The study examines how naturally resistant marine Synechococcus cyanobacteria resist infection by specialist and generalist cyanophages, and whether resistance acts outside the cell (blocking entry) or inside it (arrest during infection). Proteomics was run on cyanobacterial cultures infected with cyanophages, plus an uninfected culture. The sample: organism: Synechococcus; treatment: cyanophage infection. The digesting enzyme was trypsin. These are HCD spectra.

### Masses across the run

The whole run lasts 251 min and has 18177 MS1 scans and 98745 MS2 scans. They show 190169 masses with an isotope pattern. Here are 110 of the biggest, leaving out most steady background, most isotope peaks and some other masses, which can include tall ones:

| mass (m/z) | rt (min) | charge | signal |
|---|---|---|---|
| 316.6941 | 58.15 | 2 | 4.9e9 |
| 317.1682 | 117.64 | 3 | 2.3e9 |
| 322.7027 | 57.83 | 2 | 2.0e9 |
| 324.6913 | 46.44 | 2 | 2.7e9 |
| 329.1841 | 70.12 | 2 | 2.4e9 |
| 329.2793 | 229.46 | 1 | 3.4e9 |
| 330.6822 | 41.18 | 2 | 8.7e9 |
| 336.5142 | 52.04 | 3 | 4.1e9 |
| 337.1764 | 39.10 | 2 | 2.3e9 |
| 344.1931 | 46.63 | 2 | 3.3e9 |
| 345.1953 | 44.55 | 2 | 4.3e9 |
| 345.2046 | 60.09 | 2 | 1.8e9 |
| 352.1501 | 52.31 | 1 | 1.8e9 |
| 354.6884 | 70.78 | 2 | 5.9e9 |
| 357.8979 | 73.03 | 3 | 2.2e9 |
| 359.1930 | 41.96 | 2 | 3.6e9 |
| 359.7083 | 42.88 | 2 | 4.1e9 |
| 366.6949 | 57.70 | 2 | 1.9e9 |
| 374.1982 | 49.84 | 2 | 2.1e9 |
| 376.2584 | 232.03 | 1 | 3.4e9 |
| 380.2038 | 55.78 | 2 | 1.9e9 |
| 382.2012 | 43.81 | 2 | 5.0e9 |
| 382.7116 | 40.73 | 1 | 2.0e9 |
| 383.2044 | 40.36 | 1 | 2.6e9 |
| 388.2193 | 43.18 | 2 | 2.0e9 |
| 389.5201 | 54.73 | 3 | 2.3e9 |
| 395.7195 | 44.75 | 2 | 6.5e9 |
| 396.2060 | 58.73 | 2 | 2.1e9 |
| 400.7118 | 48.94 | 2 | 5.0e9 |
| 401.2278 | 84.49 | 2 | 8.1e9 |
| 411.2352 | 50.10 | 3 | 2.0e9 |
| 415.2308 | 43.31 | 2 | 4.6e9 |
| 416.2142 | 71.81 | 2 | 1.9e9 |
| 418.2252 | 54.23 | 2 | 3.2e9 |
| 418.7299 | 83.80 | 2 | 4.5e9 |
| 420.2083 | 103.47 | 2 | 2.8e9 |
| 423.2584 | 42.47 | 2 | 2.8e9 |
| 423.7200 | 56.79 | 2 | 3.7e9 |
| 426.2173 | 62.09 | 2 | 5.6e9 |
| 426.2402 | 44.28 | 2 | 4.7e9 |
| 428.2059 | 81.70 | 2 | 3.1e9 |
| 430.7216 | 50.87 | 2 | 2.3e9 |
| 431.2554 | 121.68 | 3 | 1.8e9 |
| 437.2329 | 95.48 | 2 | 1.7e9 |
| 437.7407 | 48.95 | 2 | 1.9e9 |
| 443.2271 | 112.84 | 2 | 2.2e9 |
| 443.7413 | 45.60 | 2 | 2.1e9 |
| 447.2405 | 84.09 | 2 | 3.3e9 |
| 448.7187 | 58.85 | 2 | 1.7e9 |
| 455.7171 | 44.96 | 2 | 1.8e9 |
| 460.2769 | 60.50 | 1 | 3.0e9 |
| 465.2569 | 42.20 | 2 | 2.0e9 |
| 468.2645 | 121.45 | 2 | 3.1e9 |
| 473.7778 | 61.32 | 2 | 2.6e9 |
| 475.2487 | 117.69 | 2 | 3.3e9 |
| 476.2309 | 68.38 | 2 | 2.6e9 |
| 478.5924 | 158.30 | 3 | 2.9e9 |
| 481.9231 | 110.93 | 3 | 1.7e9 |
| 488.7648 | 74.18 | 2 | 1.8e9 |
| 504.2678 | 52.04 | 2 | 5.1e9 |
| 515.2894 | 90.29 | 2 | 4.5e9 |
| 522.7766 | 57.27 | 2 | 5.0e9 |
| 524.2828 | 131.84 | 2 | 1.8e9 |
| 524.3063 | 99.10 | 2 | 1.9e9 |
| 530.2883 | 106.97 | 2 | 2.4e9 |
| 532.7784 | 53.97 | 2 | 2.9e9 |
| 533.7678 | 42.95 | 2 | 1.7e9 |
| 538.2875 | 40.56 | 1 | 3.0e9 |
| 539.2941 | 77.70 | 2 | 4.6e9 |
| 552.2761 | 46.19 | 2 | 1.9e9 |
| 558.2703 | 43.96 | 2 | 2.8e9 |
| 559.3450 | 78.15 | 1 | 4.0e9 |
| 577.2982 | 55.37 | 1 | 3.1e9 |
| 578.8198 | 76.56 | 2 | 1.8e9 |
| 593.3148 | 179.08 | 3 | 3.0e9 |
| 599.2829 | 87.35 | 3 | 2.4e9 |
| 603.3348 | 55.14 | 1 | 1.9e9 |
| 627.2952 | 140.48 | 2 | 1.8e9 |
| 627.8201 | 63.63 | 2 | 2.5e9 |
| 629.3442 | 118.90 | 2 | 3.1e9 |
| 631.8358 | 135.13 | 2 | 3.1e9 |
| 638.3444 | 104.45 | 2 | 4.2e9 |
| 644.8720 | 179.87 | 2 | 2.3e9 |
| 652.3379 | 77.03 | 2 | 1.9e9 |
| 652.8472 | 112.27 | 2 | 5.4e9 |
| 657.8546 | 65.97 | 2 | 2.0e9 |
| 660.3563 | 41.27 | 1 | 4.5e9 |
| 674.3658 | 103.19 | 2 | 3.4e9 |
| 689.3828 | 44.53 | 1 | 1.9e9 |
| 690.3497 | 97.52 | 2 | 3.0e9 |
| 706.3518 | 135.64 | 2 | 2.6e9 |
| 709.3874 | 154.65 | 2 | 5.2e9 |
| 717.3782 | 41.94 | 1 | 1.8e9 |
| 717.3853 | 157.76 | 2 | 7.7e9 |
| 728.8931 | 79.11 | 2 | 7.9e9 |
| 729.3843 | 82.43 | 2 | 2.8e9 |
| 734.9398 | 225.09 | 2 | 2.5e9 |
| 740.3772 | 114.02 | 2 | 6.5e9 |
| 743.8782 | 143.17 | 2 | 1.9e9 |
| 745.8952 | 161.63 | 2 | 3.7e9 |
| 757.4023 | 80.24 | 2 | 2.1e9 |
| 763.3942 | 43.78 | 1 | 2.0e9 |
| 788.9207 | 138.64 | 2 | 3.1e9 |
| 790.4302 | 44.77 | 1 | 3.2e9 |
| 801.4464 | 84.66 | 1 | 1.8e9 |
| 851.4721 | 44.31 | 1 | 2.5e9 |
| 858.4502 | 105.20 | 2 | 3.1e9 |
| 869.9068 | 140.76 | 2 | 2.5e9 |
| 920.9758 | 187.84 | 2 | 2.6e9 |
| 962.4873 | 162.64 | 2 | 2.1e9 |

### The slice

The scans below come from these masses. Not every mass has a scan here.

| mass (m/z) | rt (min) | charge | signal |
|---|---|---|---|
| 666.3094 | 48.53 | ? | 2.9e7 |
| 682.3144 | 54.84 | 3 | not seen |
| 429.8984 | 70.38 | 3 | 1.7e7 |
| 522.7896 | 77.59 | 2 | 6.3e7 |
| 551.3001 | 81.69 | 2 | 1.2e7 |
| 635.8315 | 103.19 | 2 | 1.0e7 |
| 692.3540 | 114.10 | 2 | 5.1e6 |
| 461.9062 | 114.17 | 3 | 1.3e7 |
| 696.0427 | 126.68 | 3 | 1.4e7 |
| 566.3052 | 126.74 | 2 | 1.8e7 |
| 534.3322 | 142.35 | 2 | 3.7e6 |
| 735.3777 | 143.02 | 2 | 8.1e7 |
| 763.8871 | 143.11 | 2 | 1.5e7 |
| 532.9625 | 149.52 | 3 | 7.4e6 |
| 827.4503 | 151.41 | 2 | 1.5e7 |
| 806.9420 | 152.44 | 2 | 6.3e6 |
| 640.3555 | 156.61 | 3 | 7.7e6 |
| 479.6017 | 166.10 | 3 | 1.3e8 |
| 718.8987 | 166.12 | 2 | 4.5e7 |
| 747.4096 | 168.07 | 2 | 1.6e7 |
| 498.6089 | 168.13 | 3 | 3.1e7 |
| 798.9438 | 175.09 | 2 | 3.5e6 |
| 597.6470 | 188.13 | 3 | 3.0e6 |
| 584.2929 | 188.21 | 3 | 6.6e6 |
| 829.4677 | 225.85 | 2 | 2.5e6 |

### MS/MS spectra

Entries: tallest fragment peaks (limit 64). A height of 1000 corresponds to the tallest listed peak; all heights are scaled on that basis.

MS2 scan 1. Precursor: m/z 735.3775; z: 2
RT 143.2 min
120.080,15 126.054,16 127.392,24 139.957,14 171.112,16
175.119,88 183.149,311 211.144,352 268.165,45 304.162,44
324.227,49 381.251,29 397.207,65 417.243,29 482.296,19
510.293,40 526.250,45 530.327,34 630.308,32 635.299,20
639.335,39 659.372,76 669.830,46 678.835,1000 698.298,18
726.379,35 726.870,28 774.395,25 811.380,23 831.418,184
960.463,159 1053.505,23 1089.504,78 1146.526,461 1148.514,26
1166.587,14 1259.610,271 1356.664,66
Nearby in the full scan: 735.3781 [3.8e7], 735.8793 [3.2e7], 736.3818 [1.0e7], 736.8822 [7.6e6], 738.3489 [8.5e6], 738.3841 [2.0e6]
Peptide call: IPLGEEGDELIER
Confidence: confident
Competing matches: none found
Explained peaks: 175.119 -> y1; 304.162 -> y2; 417.243 -> y3; 530.327 -> y4; 659.372 -> y5; 774.395 -> y6; 831.418 -> y7; 960.463 -> y8; 1089.504 -> y9; 1146.526 -> y10; 1259.610 -> y11; 630.308 -> y11^2+; 1356.664 -> y12; 678.835 -> y12^2+; 211.144 -> b2; 324.227 -> b3; 381.251 -> b4; 510.293 -> b5; 639.335 -> b6; 811.380 -> b8; 1053.505 -> b10; 1166.587 -> b11; 669.830 -> y12-H2O^2+; 183.149 -> a2; 482.296 -> a5; 726.379 -> p-H2O^2+; 726.870 -> p-NH3^2+; 171.112 -> internal LG; 268.165 -> internal PLG; 397.207 -> internal PLGE; 526.250 -> internal PLGEE

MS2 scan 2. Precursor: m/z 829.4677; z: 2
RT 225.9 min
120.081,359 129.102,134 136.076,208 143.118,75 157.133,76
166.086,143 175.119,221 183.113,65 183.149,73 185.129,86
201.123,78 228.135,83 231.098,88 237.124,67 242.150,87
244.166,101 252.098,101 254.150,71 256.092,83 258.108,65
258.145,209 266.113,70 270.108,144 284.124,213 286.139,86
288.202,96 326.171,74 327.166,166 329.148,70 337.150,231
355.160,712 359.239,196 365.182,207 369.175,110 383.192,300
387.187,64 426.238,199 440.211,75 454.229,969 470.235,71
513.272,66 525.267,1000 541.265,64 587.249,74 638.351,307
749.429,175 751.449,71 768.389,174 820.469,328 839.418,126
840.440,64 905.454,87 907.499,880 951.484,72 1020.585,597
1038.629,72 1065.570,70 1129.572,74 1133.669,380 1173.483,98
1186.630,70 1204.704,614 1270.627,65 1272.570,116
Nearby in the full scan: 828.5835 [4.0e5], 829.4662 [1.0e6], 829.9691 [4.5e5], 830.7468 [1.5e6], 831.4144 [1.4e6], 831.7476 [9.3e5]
Peptide call: (pyro)-QATAVALLSANYLALR
Confidence: confident
Competing matches: none found
Explained peaks: 175.119 -> y1; 288.202 -> y2; 359.239 -> y3; 749.429 -> y6; 820.469 -> y7; 907.499 -> y8; 1020.585 -> y9; 1133.669 -> y10; 1204.704 -> y11; 284.124 -> b3; 355.160 -> b4; 454.229 -> b5; 525.267 -> b6; 638.351 -> b7; 266.113 -> b3-H2O; 337.150 -> b4-H2O; 327.166 -> a4; 426.238 -> a5; 157.133 -> internal AL-CO; 183.113 -> internal LS-H2O; 185.129 -> internal AL; 201.123 -> internal LS; 242.150 -> internal AVA; 136.076 -> Imm-Y

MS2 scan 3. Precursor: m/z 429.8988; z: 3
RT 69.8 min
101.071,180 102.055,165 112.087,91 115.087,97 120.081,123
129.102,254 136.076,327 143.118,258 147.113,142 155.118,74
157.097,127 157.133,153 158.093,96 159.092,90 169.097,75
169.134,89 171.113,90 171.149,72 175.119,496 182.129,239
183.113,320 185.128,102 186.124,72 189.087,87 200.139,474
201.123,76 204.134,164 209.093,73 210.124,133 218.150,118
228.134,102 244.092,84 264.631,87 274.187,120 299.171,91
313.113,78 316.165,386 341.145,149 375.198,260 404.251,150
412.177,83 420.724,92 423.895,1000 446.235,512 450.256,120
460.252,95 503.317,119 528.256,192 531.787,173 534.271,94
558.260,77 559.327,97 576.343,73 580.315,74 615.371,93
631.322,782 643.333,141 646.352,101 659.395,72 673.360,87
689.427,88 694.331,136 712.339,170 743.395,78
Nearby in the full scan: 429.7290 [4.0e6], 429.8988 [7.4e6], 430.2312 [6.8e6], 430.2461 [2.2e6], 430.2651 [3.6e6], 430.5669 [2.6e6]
Peptide call: QPYRPSIAAER
Confidence: confident
Competing matches: none found
Explained peaks: 175.119 -> y1; 375.198 -> y3; 446.235 -> y4; 646.352 -> y6; 450.256 -> y8^2+; 531.787 -> y9^2+; 580.315 -> y10^2+; 158.093 -> y1-NH3; 209.093 -> b2-NH3; 528.256 -> b4-NH3; 264.631 -> b4-NH3^2+; 712.339 -> b6-NH3; 101.071 -> a1; 423.895 -> p-H2O^3+; 102.055 -> Imm-E; 112.087 -> Imm-R-NH3; 136.076 -> Imm-Y

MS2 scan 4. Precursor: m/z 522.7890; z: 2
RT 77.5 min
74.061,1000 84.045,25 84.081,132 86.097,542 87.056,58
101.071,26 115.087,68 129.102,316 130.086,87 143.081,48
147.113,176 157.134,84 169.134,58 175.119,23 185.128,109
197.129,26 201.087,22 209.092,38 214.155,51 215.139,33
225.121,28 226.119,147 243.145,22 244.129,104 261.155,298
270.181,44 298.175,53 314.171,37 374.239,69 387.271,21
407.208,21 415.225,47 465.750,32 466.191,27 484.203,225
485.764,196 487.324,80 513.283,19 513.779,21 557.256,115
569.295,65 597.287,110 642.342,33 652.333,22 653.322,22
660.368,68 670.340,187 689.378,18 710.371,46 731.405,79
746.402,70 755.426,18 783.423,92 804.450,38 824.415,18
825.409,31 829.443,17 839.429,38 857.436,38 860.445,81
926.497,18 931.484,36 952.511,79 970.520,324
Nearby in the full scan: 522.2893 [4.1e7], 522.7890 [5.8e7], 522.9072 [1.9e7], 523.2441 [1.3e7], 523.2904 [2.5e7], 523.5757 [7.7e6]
Peptide call: LAEAGSEIVR
Confidence: confident
Competing matches: none found
Explained peaks: 175.119 -> y1; 387.271 -> y3; 660.368 -> y6; 731.405 -> y7; 860.445 -> y8; 931.484 -> y9; 185.128 -> b2; 314.171 -> b3; 157.134 -> a2; 513.779 -> p-H2O^2+; 84.045 -> Imm-E-H2O; 86.097 -> Imm-L/I

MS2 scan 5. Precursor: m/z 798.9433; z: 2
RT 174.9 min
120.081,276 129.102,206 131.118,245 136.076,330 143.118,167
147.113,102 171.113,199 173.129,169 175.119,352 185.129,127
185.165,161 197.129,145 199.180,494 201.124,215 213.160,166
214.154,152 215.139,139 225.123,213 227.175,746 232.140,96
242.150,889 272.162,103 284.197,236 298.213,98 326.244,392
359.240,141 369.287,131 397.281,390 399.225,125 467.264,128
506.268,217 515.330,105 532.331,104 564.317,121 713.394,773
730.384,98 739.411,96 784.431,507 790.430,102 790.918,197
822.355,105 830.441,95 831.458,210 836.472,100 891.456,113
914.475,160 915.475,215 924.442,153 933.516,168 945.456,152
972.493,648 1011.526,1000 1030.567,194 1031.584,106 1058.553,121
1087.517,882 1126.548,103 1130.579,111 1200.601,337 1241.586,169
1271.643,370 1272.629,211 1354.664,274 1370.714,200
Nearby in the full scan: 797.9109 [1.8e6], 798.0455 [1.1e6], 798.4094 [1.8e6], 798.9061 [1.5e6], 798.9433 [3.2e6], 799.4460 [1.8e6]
Peptide call: IIVALDGMAPEQALR
Confidence: confident
Competing matches: none found
Explained peaks: 175.119 -> y1; 359.240 -> y3; 713.394 -> y6; 784.431 -> y7; 915.475 -> y8; 972.493 -> y9; 1087.517 -> y10; 1200.601 -> y11; 1271.643 -> y12; 1370.714 -> y13; 227.175 -> b2; 326.244 -> b3; 397.281 -> b4; 199.180 -> a2; 369.287 -> a4; 790.430 -> p-NH3^2+; 143.118 -> internal VA-CO; 171.113 -> internal VA; 185.129 -> internal AL; 185.165 -> internal IV-CO; 213.160 -> internal IV; 284.197 -> internal IVA; 399.225 -> internal VALD

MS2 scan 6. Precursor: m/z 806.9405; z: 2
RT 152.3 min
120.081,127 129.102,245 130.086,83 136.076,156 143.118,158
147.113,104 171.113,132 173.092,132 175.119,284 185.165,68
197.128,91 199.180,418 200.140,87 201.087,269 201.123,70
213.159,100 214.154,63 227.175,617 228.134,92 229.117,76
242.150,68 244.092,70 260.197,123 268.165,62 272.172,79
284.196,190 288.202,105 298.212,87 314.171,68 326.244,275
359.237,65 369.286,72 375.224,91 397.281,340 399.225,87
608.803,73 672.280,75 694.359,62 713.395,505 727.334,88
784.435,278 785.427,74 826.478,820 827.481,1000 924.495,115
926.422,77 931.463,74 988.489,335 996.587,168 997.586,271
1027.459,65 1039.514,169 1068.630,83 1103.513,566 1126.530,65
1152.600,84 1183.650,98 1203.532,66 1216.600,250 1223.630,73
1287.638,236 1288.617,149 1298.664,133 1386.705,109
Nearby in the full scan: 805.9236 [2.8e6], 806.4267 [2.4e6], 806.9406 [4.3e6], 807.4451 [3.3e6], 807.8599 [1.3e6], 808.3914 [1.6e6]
Compared with scan 5, the neutral mass is about 15.99 Da heavier. The peaks in common include scan 5's b2, b3, b4, y1, y3, y6 and y7. Moved by the same mass: that scan's y8 to 931.463, y9 to 988.489, y10 to 1103.513, y11 to 1216.600, y12 to 1287.638.
Peptide call: IIVALDGM(ox)APEQALR
Confidence: confident
Competing matches: none found
Explained peaks: 175.119 -> y1; 288.202 -> y2; 359.237 -> y3; 713.395 -> y6; 784.435 -> y7; 931.463 -> y8; 988.489 -> y9; 1103.513 -> y10; 1216.600 -> y11; 608.803 -> y11^2+; 1287.638 -> y12; 1386.705 -> y13; 227.175 -> b2; 326.244 -> b3; 397.281 -> b4; 924.495 -> y9-CH4SO; 1039.514 -> y10-CH4SO; 1152.600 -> y11-CH4SO; 1223.630 -> y12-CH4SO; 199.180 -> a2; 369.286 -> a4; 143.118 -> internal VA-CO; 171.113 -> internal VA; 185.165 -> internal IV-CO; 201.123 -> internal LD-CO; 213.159 -> internal IV; 229.117 -> internal LD; 284.196 -> internal IVA; 399.225 -> internal VALD

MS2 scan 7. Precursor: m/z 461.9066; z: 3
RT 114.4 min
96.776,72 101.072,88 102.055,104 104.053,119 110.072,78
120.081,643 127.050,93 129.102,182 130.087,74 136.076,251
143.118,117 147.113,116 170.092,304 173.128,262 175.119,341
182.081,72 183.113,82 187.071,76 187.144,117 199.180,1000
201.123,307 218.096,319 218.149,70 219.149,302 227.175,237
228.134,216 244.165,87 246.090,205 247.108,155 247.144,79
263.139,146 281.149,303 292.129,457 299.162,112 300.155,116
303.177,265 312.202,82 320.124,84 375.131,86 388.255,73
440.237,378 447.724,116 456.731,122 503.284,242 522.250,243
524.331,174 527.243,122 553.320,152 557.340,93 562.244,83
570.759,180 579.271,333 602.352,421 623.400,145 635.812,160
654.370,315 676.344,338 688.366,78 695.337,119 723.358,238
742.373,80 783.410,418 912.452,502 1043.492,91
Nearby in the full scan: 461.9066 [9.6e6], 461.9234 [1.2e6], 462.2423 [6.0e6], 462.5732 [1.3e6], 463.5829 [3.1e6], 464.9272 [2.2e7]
Peptide call: LLNMEETLHQR
Confidence: confident
Competing matches: none found
Explained peaks: 175.119 -> y1; 303.177 -> y2; 440.237 -> y3; 553.320 -> y4; 654.370 -> y5; 783.410 -> y6; 912.452 -> y7; 456.731 -> y7^2+; 1043.492 -> y8; 522.250 -> y8^2+; 579.271 -> y9^2+; 635.812 -> y10^2+; 227.175 -> b2; 447.724 -> y7-H2O^2+; 570.759 -> y9-NH3^2+; 199.180 -> a2; 375.131 -> internal NME; 101.072 -> Imm-Q; 102.055 -> Imm-E; 104.053 -> Imm-M; 110.072 -> Imm-H

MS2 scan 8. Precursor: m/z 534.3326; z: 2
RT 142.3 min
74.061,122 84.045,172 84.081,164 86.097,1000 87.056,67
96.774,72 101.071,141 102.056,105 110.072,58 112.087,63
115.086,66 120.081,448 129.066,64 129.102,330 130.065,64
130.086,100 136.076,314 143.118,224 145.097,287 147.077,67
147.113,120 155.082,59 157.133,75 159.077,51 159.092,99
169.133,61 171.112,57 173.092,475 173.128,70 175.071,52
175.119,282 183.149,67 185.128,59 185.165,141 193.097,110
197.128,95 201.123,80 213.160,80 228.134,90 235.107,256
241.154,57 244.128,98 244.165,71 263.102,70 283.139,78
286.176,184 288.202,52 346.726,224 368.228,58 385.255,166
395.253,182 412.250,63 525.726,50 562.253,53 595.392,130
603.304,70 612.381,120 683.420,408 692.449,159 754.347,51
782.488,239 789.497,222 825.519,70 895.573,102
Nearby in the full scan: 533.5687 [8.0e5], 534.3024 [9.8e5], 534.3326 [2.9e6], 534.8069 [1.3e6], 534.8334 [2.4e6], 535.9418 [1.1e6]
Peptide call: TALVANLPIR
Confidence: confident
Competing matches: none found
Explained peaks: 175.119 -> y1; 288.202 -> y2; 385.255 -> y3; 612.381 -> y5; 782.488 -> y7; 895.573 -> y8; 173.092 -> b2; 286.176 -> b3; 368.228 -> y3-NH3; 155.082 -> b2-H2O; 74.061 -> a1; 145.097 -> a2; 86.097 -> Imm-L/I; 87.056 -> Imm-N; 112.087 -> Imm-R-NH3

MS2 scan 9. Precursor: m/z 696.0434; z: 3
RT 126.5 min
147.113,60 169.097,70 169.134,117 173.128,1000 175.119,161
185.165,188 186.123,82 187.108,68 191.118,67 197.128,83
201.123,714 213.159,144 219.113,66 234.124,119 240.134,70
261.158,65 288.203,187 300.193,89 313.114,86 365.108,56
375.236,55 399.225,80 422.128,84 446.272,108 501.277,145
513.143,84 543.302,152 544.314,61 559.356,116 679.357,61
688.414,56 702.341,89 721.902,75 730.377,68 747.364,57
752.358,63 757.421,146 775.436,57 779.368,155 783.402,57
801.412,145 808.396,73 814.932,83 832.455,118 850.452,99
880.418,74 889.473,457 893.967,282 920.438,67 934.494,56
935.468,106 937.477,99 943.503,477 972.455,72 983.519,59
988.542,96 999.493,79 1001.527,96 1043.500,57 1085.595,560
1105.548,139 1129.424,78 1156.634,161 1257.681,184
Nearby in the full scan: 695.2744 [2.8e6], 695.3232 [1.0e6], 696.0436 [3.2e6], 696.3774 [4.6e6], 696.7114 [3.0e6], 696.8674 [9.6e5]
Peptide call: TVVSADAK(cam)TAPVGGSELASLR
Confidence: fairly confident
Competing matches: none found
Explained peaks: 175.119 -> y1; 288.203 -> y2; 375.236 -> y3; 446.272 -> y4; 559.356 -> y5; 775.436 -> y7; 832.455 -> y8; 889.473 -> y9; 988.542 -> y10; 1085.595 -> y11; 543.302 -> y11^2+; 1156.634 -> y12; 1257.681 -> y13; 721.902 -> y14^2+; 757.421 -> y15^2+; 814.932 -> y16^2+; 850.452 -> y17^2+; 893.967 -> y18^2+; 943.503 -> y19^2+; 201.123 -> b2; 300.193 -> b3; 1001.527 -> b10; 934.494 -> y19-H2O^2+; 983.519 -> b10-H2O; 173.128 -> a2; 169.097 -> internal AP; 169.134 -> internal PV-CO; 187.108 -> internal VS; 197.128 -> internal PV

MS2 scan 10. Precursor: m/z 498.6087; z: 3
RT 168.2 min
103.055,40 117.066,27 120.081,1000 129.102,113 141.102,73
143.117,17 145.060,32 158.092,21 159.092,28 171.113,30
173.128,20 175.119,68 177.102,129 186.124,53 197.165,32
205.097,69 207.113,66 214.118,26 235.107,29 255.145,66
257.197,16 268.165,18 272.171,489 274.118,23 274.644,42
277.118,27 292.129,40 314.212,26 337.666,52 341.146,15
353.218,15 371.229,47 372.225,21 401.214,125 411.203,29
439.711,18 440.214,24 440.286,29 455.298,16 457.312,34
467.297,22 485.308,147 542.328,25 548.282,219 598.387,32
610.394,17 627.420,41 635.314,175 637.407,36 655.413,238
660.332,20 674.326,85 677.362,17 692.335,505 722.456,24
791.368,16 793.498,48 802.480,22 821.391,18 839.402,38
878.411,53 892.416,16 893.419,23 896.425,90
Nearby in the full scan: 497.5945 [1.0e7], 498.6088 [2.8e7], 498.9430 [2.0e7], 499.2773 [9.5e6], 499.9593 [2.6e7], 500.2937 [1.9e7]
Peptide call: (cam)-KVSILGFGSFEPR
Confidence: fairly confident
Competing matches: K(cam)VSILGFGSFEPR (doubtful)
The site of the modification is ambiguous.
Explained peaks for the first candidate: 175.119 -> y1; 272.171 -> y2; 401.214 -> y3; 548.282 -> y4; 274.644 -> y4^2+; 635.314 -> y5; 692.335 -> y6; 839.402 -> y7; 896.425 -> y8; 186.124 -> b1; 372.225 -> b3; 485.308 -> b4; 598.387 -> b5; 655.413 -> b6; 802.480 -> b7; 158.092 -> y1-NH3; 255.145 -> y2-NH3; 674.326 -> y6-H2O; 337.666 -> y6-H2O^2+; 821.391 -> y7-H2O; 411.203 -> y7-H2O^2+; 878.411 -> y8-H2O; 439.711 -> y8-H2O^2+; 268.165 -> b2-NH3; 467.297 -> b4-H2O; 637.407 -> b6-H2O; 257.197 -> a2; 457.312 -> a4; 627.420 -> a6; 117.066 -> internal GS-CO; 143.117 -> internal LG-CO; 145.060 -> internal GS; 171.113 -> internal LG; 177.102 -> internal GF-CO; 205.097 -> internal GF; 207.113 -> internal SF-CO; 235.107 -> internal SF; 274.118 -> internal FGS-H2O; 277.118 -> internal FE; 292.129 -> internal FGS; 371.229 -> internal SILG; 120.081 -> Imm-F

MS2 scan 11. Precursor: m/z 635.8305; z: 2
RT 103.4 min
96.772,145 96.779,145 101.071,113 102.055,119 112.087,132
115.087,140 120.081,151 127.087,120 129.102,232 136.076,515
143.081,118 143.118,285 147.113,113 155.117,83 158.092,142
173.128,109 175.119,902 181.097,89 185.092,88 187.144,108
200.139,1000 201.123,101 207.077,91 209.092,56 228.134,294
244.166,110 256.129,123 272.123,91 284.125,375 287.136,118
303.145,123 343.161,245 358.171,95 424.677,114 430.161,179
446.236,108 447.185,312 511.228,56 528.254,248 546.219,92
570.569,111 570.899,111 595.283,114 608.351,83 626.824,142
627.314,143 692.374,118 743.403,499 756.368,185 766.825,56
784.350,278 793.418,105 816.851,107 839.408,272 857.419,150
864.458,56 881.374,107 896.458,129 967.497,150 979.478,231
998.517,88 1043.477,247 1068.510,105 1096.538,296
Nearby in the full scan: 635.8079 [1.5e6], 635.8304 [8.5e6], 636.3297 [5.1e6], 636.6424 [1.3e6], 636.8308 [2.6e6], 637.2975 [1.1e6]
Peptide call: (pyro)-QPYRPSIAAER
Confidence: confident
Competing matches: none found
Explained peaks: 175.119 -> y1; 446.236 -> y4; 743.403 -> y7; 209.092 -> b2; 528.254 -> b4; 896.458 -> b8; 967.497 -> b9; 1096.538 -> b10; 158.092 -> y1-NH3; 287.136 -> y2-NH3; 358.171 -> y3-NH3; 511.228 -> b4-NH3; 181.097 -> a2; 626.824 -> p-H2O^2+; 627.314 -> p-NH3^2+; 272.123 -> internal AAE; 101.071 -> Imm-Q; 102.055 -> Imm-E; 112.087 -> Imm-R-NH3; 136.076 -> Imm-Y

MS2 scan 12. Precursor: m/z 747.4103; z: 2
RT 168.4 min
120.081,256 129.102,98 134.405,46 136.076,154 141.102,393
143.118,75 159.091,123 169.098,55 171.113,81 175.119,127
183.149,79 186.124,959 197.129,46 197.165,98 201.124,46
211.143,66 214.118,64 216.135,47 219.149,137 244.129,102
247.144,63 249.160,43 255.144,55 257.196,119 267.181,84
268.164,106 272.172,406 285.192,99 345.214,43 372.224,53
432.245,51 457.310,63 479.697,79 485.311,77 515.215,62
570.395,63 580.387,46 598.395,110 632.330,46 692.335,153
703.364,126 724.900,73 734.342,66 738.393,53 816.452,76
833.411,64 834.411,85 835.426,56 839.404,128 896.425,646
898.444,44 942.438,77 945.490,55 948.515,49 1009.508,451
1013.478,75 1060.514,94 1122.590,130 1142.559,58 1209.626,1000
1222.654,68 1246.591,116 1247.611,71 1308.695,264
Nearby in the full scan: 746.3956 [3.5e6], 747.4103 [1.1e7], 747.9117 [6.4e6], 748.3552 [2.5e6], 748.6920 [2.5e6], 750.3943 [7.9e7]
The same neutral mass as scan 10, at another charge and at about the same time. Shared peaks include scan 10's b3, b4, b5, y1, y2, y6, y7 and y8.
Peptide call: (cam)-KVSILGFGSFEPR
Confidence: tentative
Competing matches: K(cam)VSILGFGSFEPR (doubtful)
The site of the modification is ambiguous.
Explained peaks for the first candidate: 175.119 -> y1; 272.172 -> y2; 692.335 -> y6; 839.404 -> y7; 896.425 -> y8; 1009.508 -> y9; 1122.590 -> y10; 1209.626 -> y11; 1308.695 -> y12; 186.124 -> b1; 285.192 -> b2; 372.224 -> b3; 485.311 -> b4; 598.395 -> b5; 1222.654 -> b11; 255.144 -> y2-NH3; 267.181 -> b2-H2O; 268.164 -> b2-NH3; 580.387 -> b5-H2O; 257.196 -> a2; 457.310 -> a4; 570.395 -> a5; 143.118 -> internal LG-CO; 171.113 -> internal LG; 201.124 -> internal SI; 120.081 -> Imm-F

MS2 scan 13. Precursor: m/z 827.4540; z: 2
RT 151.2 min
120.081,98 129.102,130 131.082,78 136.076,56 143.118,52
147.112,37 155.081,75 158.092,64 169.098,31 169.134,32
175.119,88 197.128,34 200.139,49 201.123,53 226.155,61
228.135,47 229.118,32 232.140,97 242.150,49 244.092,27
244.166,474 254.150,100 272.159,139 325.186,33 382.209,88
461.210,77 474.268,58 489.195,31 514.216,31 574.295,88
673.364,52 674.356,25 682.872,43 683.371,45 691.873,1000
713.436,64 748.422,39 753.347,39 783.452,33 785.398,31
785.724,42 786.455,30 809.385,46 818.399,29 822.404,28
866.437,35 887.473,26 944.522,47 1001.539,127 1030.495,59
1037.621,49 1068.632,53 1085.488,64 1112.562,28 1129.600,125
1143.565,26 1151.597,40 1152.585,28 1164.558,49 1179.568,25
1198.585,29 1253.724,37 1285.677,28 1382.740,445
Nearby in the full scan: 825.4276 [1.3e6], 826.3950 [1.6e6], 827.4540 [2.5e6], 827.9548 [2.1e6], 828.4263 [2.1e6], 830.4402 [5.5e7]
Peptide call: (cam)-TLPGVQGGTLVLGGDGR
Confidence: fairly confident
Competing matches: none found
Explained peaks: 175.119 -> y1; 232.140 -> y2; 461.210 -> y5; 574.295 -> y6; 673.364 -> y7; 786.455 -> y8; 944.522 -> y10; 1001.539 -> y11; 1129.600 -> y12; 1285.677 -> y14; 1382.740 -> y15; 691.873 -> y15^2+; 748.422 -> y16^2+; 272.159 -> b2; 158.092 -> y1-NH3; 1112.562 -> y12-NH3; 682.872 -> y15-H2O^2+; 254.150 -> b2-H2O; 131.082 -> a1; 244.166 -> a2; 155.081 -> internal PG; 200.139 -> internal VQ-CO; 228.135 -> internal VQ; 382.209 -> internal PGVQ; 683.371 -> y15-H2O^2+ isotope

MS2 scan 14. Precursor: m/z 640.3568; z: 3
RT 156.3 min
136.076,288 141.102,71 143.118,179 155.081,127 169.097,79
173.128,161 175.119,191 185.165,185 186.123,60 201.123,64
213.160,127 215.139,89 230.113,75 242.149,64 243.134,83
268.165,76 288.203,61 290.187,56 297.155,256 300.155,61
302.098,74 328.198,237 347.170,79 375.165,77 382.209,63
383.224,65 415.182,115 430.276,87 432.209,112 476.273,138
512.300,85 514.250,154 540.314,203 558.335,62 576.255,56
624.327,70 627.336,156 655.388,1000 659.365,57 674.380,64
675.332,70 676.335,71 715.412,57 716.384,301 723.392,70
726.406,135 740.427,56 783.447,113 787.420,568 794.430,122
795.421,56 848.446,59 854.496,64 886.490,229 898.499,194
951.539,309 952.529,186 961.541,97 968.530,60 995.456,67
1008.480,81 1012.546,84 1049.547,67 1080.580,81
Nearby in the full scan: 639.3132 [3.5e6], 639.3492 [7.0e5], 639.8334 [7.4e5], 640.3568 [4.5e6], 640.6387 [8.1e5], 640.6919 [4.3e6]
Peptide call: LVDGEIVIEPAQPQALAR
Confidence: confident
Competing matches: none found
Explained peaks: 175.119 -> y1; 430.276 -> y4; 558.335 -> y5; 655.388 -> y6; 328.198 -> y6^2+; 783.447 -> y7; 951.539 -> y9; 476.273 -> y9^2+; 1080.580 -> y10; 213.160 -> b2; 514.250 -> b5; 627.336 -> b6; 726.406 -> b7; 968.530 -> b9; 185.165 -> a2; 297.155 -> internal PAQ; 300.155 -> internal GEI; 302.098 -> internal DGE; 415.182 -> internal DGEI

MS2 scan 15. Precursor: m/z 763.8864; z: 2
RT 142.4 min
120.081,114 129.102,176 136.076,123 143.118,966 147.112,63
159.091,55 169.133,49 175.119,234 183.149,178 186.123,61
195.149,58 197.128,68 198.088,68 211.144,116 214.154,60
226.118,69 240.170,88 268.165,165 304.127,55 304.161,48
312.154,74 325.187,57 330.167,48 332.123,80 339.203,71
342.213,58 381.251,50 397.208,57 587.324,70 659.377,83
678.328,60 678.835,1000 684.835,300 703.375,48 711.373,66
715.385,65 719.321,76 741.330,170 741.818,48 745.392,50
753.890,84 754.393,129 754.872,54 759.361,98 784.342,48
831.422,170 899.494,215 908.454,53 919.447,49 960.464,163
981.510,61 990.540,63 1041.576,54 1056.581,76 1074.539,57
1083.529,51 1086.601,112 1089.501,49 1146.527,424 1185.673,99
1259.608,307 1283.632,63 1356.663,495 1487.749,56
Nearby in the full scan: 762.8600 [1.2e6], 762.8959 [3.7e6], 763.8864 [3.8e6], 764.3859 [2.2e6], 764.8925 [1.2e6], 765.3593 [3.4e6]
Relative to scan 1, this peptide measures about 57.02 Da heavier. Recurring here: scan 1's y5, y7, y8, y9, y10, y11, y12 and y12^2+. Shifted by that mass: scan 1's b2 to 268.165, b3 to 381.251.
Peptide call: (cam)-IPLGEEGDELIER
Confidence: fairly confident
Competing matches: none found
Explained peaks: 175.119 -> y1; 304.161 -> y2; 659.377 -> y5; 831.422 -> y7; 960.464 -> y8; 1089.501 -> y9; 1146.527 -> y10; 1259.608 -> y11; 1356.663 -> y12; 678.835 -> y12^2+; 268.165 -> b2; 381.251 -> b3; 143.118 -> a1; 240.170 -> a2; 183.149 -> internal PL-CO; 211.144 -> internal PL; 397.208 -> internal PLGE

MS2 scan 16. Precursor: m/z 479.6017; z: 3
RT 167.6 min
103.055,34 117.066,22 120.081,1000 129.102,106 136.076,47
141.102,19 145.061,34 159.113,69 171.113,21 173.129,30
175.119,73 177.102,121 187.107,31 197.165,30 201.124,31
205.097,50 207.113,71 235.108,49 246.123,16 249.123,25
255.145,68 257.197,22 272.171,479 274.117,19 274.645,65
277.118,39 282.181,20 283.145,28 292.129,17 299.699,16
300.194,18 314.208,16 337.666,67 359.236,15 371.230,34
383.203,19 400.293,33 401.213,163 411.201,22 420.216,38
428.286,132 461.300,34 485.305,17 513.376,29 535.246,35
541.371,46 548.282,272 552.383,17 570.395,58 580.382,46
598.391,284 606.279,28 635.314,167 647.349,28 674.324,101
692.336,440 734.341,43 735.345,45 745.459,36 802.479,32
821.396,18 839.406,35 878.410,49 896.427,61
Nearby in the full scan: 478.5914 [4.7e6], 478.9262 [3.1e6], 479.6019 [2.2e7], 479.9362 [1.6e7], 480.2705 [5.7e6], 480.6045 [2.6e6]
Against scan 10, this peptide measures about 57.02 Da lighter. The peaks in common include that scan's y2, y3, y4, y4^2+, y5, y6, y7 and y8. Shifted by that mass: that scan's b4 to 428.286, b5 to 541.371, b6 to 598.391, b7 to 745.459.
Peptide call: KVSILGFGSFEPR
Confidence: confident
Competing matches: none found
Explained peaks: 175.119 -> y1; 272.171 -> y2; 401.213 -> y3; 548.282 -> y4; 274.645 -> y4^2+; 635.314 -> y5; 692.336 -> y6; 839.406 -> y7; 896.427 -> y8; 428.286 -> b4; 541.371 -> b5; 598.391 -> b6; 299.699 -> b6^2+; 745.459 -> b7; 802.479 -> b8; 255.145 -> y2-NH3; 383.203 -> y3-H2O; 674.324 -> y6-H2O; 337.666 -> y6-H2O^2+; 821.396 -> y7-H2O; 411.201 -> y7-H2O^2+; 878.410 -> y8-H2O; 580.382 -> b6-H2O; 400.293 -> a4; 513.376 -> a5; 570.395 -> a6; 117.066 -> internal GS-CO; 145.061 -> internal GS; 171.113 -> internal LG; 173.129 -> internal SI-CO; 177.102 -> internal GF-CO; 201.124 -> internal SI; 205.097 -> internal GF; 207.113 -> internal SF-CO; 235.108 -> internal SF; 249.123 -> internal FE-CO; 274.117 -> internal FGS-H2O; 277.118 -> internal FE; 292.129 -> internal FGS; 314.208 -> internal SIL; 371.230 -> internal SILG; 120.081 -> Imm-F
Likely co-fragmented peptide: SVITTVVGAADSASR, 3+, precursor 478.59. Ions: 187.107 -> b2; 300.194 -> b3; 535.246 -> y5; 606.279 -> y6; 734.341 -> y8

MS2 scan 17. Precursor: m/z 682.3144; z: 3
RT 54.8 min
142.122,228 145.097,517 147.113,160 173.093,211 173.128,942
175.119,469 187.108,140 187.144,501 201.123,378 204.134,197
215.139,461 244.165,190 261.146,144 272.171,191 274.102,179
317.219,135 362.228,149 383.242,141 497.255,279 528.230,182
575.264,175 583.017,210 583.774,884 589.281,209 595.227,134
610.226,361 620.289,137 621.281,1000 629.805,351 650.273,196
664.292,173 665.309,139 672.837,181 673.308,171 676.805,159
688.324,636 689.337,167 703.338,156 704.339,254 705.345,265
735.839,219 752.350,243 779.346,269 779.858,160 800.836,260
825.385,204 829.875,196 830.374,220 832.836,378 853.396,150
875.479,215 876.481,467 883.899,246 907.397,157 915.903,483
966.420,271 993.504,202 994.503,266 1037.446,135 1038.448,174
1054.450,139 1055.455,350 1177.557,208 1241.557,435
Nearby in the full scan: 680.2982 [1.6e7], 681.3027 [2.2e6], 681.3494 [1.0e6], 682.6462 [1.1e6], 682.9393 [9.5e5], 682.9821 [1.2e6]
Peptide call: ITGDTSTQPM(ox)ATHPGETER
Confidence: confident
Competing matches: none found
Explained peaks: 175.119 -> y1; 688.324 -> y6; 825.385 -> y7; 1241.557 -> y11; 621.281 -> y11^2+; 735.839 -> y13^2+; 779.346 -> y14^2+; 829.875 -> y15^2+; 915.903 -> y17^2+; 966.420 -> y18^2+; 215.139 -> b2; 575.264 -> b6; 1177.557 -> y11-CH4SO; 589.281 -> y11-CH4SO^2+; 676.805 -> y12-NH3^2+; 883.899 -> y17-CH4SO^2+; 907.397 -> y17-NH3^2+; 187.144 -> a2; 244.165 -> a3; 274.102 -> internal TGD; 830.374 -> y15^2+ isotope

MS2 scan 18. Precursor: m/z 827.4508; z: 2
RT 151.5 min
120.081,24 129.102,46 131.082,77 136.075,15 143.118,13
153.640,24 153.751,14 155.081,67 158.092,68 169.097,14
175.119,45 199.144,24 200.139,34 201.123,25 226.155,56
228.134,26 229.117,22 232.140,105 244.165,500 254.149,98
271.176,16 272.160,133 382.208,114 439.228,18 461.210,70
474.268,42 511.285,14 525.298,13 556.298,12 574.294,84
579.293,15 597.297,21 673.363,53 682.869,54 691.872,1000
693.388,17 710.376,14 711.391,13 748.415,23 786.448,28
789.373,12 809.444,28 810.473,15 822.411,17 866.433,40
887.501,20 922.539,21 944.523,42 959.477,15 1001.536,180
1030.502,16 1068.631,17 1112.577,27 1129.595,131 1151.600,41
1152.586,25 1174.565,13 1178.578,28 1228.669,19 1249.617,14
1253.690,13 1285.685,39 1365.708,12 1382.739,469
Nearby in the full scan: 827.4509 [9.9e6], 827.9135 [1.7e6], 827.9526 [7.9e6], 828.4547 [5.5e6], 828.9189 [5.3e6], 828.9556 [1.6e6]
Same precursor as scan 13 and at about the same time. Shared peaks include that scan's y8, y10, y11, y12, y14, y15, y15^2+ and y16^2+.
Peptide call: (cam)-TLPGVQGGTLVLGGDGR
Confidence: fairly confident
Competing matches: none found
Explained peaks: 175.119 -> y1; 232.140 -> y2; 461.210 -> y5; 574.294 -> y6; 673.363 -> y7; 786.448 -> y8; 887.501 -> y9; 944.523 -> y10; 1001.536 -> y11; 1129.595 -> y12; 1228.669 -> y13; 1285.685 -> y14; 1382.739 -> y15; 691.872 -> y15^2+; 748.415 -> y16^2+; 272.160 -> b2; 525.298 -> b5; 710.376 -> b7; 158.092 -> y1-NH3; 1112.577 -> y12-NH3; 556.298 -> y12-H2O^2+; 1365.708 -> y15-NH3; 682.869 -> y15-H2O^2+; 254.149 -> b2-H2O; 131.082 -> a1; 244.165 -> a2; 155.081 -> internal PG; 200.139 -> internal VQ-CO; 228.134 -> internal VQ; 382.208 -> internal PGVQ; 439.228 -> internal PGVQG

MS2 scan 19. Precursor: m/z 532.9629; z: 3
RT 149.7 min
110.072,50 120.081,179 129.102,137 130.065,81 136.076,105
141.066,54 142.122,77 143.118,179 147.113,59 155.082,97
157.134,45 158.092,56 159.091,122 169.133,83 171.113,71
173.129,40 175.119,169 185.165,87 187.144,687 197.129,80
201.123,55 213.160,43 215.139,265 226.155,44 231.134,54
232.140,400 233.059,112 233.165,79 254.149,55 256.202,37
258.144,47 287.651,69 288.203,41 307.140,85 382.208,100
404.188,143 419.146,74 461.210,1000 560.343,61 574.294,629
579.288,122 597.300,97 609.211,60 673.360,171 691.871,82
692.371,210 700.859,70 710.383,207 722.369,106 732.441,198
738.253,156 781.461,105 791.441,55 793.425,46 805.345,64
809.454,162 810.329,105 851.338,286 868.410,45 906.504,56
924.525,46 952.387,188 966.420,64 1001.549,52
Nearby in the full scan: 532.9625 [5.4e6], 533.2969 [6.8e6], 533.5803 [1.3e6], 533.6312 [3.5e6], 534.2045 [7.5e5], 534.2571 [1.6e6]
Against scan 18, the neutral mass is about 57.02 Da lighter. Shared peaks include scan 18's y1, y2, y5, y6, y7 and y15^2+. Moved by the same mass: that scan's b2 to 215.139.
Peptide call: TLPGVQGGTLVLGGDGR
Confidence: confident
Competing matches: none found
Explained peaks: 175.119 -> y1; 232.140 -> y2; 404.188 -> y4; 461.210 -> y5; 574.294 -> y6; 287.651 -> y6^2+; 673.360 -> y7; 691.871 -> y15^2+; 215.139 -> b2; 710.383 -> b8; 158.092 -> y1-NH3; 197.129 -> b2-H2O; 692.371 -> b8-H2O; 793.425 -> b9-H2O; 906.504 -> b10-H2O; 187.144 -> a2; 143.118 -> internal LG-CO; 155.082 -> internal PG; 171.113 -> internal LG; 185.165 -> internal LV-CO; 213.160 -> internal LV; 254.149 -> internal PGV; 382.208 -> internal PGVQ

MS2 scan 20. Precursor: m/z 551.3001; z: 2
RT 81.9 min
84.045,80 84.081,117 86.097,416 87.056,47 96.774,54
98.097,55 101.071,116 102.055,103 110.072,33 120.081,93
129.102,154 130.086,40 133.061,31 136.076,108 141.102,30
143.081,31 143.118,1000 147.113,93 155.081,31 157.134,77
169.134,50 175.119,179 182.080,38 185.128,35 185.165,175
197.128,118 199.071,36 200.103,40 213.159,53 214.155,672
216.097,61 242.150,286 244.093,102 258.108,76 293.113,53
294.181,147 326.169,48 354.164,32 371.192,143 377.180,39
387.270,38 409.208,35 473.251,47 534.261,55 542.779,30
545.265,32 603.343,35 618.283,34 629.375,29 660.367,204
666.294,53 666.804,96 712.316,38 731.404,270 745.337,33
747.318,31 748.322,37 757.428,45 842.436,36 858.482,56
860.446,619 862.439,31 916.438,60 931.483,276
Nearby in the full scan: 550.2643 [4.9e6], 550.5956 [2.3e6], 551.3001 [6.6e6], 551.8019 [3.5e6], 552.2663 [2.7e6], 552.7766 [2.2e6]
Relative to scan 4, the neutral mass is about 57.02 Da heavier. Recurring here: that scan's y1, y3, y6, y7, y8 and y9. Shifted by that mass: that scan's b2 to 242.150, b3 to 371.192.
Peptide call: (cam)-LAEAGSEIVR
Confidence: leaning
Competing matches: none found
Explained peaks: 175.119 -> y1; 387.270 -> y3; 603.343 -> y5; 660.367 -> y6; 731.404 -> y7; 860.446 -> y8; 931.483 -> y9; 242.150 -> b2; 371.192 -> b3; 842.436 -> y8-H2O; 143.118 -> a1; 214.155 -> a2; 542.779 -> p-NH3^2+; 185.165 -> internal IV-CO; 213.159 -> internal IV; 216.097 -> internal AGS; 258.108 -> internal EAG; 84.045 -> Imm-E-H2O; 86.097 -> Imm-L/I; 102.055 -> Imm-E

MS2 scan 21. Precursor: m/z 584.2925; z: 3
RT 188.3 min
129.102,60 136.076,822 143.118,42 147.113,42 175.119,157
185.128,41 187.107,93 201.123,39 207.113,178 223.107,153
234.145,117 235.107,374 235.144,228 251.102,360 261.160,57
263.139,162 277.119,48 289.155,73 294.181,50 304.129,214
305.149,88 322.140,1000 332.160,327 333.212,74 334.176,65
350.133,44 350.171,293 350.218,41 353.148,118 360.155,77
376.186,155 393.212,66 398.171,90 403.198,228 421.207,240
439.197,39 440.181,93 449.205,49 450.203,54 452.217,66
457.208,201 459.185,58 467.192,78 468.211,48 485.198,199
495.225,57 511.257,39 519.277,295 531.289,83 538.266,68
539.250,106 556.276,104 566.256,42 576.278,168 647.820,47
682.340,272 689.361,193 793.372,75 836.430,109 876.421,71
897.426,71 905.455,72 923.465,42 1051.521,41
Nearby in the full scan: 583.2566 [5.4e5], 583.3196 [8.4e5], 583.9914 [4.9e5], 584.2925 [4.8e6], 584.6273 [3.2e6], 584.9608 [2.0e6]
Peptide call: EDLVHLFSQYGEVSK
Confidence: confident
Competing matches: none found
Explained peaks: 147.113 -> y1; 234.145 -> y2; 333.212 -> y3; 519.277 -> y5; 682.340 -> y6; 897.426 -> y8; 647.820 -> y11^2+; 129.102 -> y1-H2O; 793.372 -> y7-NH3; 576.278 -> b5-H2O; 689.361 -> b6-H2O; 836.430 -> b7-H2O; 923.465 -> b8-H2O; 1051.521 -> b9-H2O; 350.133 -> internal YGE; 350.218 -> internal LVH; 449.205 -> internal YGEV; 136.076 -> Imm-Y

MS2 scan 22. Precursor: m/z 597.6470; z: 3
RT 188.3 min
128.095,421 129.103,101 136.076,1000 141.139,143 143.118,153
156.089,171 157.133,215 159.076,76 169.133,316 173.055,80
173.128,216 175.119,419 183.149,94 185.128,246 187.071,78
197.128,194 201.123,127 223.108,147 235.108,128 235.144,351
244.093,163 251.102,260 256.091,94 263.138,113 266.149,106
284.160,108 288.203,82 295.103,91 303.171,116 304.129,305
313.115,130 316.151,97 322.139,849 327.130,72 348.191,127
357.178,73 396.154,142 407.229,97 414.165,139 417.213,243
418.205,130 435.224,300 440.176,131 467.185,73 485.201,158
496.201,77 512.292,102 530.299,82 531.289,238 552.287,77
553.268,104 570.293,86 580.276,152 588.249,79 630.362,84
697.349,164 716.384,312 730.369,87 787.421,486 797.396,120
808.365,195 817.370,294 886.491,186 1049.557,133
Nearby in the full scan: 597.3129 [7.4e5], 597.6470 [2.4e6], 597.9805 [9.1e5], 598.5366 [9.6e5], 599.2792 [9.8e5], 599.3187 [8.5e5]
Peptide call: no peptide assigned

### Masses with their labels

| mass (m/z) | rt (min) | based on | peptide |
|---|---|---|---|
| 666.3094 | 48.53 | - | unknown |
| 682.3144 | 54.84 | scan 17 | ITGDTSTQPM(ox)ATHPGETER |
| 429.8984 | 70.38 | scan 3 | QPYRPSIAAER |
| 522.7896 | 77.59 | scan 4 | LAEAGSEIVR |
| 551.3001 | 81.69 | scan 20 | (cam)-LAEAGSEIVR (uncertain) |
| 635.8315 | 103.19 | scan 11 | (pyro)-QPYRPSIAAER |
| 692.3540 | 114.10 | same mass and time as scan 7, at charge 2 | LLNMEETLHQR |
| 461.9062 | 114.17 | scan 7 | LLNMEETLHQR |
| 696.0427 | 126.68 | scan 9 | TVVSADAK(cam)TAPVGGSELASLR |
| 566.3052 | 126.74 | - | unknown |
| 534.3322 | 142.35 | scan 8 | TALVANLPIR |
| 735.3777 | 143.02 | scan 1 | IPLGEEGDELIER |
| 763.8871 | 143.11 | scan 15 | (cam)-IPLGEEGDELIER |
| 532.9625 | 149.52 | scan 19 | TLPGVQGGTLVLGGDGR |
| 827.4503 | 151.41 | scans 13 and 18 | (cam)-TLPGVQGGTLVLGGDGR |
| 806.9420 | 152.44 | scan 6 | IIVALDGM(ox)APEQALR |
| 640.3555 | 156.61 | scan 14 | LVDGEIVIEPAQPQALAR |
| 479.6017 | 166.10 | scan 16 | KVSILGFGSFEPR |
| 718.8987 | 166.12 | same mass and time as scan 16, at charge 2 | KVSILGFGSFEPR |
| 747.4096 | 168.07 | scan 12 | (cam)-KVSILGFGSFEPR (site uncertain) |
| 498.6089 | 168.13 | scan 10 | (cam)-KVSILGFGSFEPR (site uncertain) |
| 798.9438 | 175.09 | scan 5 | IIVALDGMAPEQALR |
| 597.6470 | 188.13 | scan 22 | unknown |
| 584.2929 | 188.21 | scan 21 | EDLVHLFSQYGEVSK |
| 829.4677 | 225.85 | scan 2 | (pyro)-QATAVALLSANYLALR |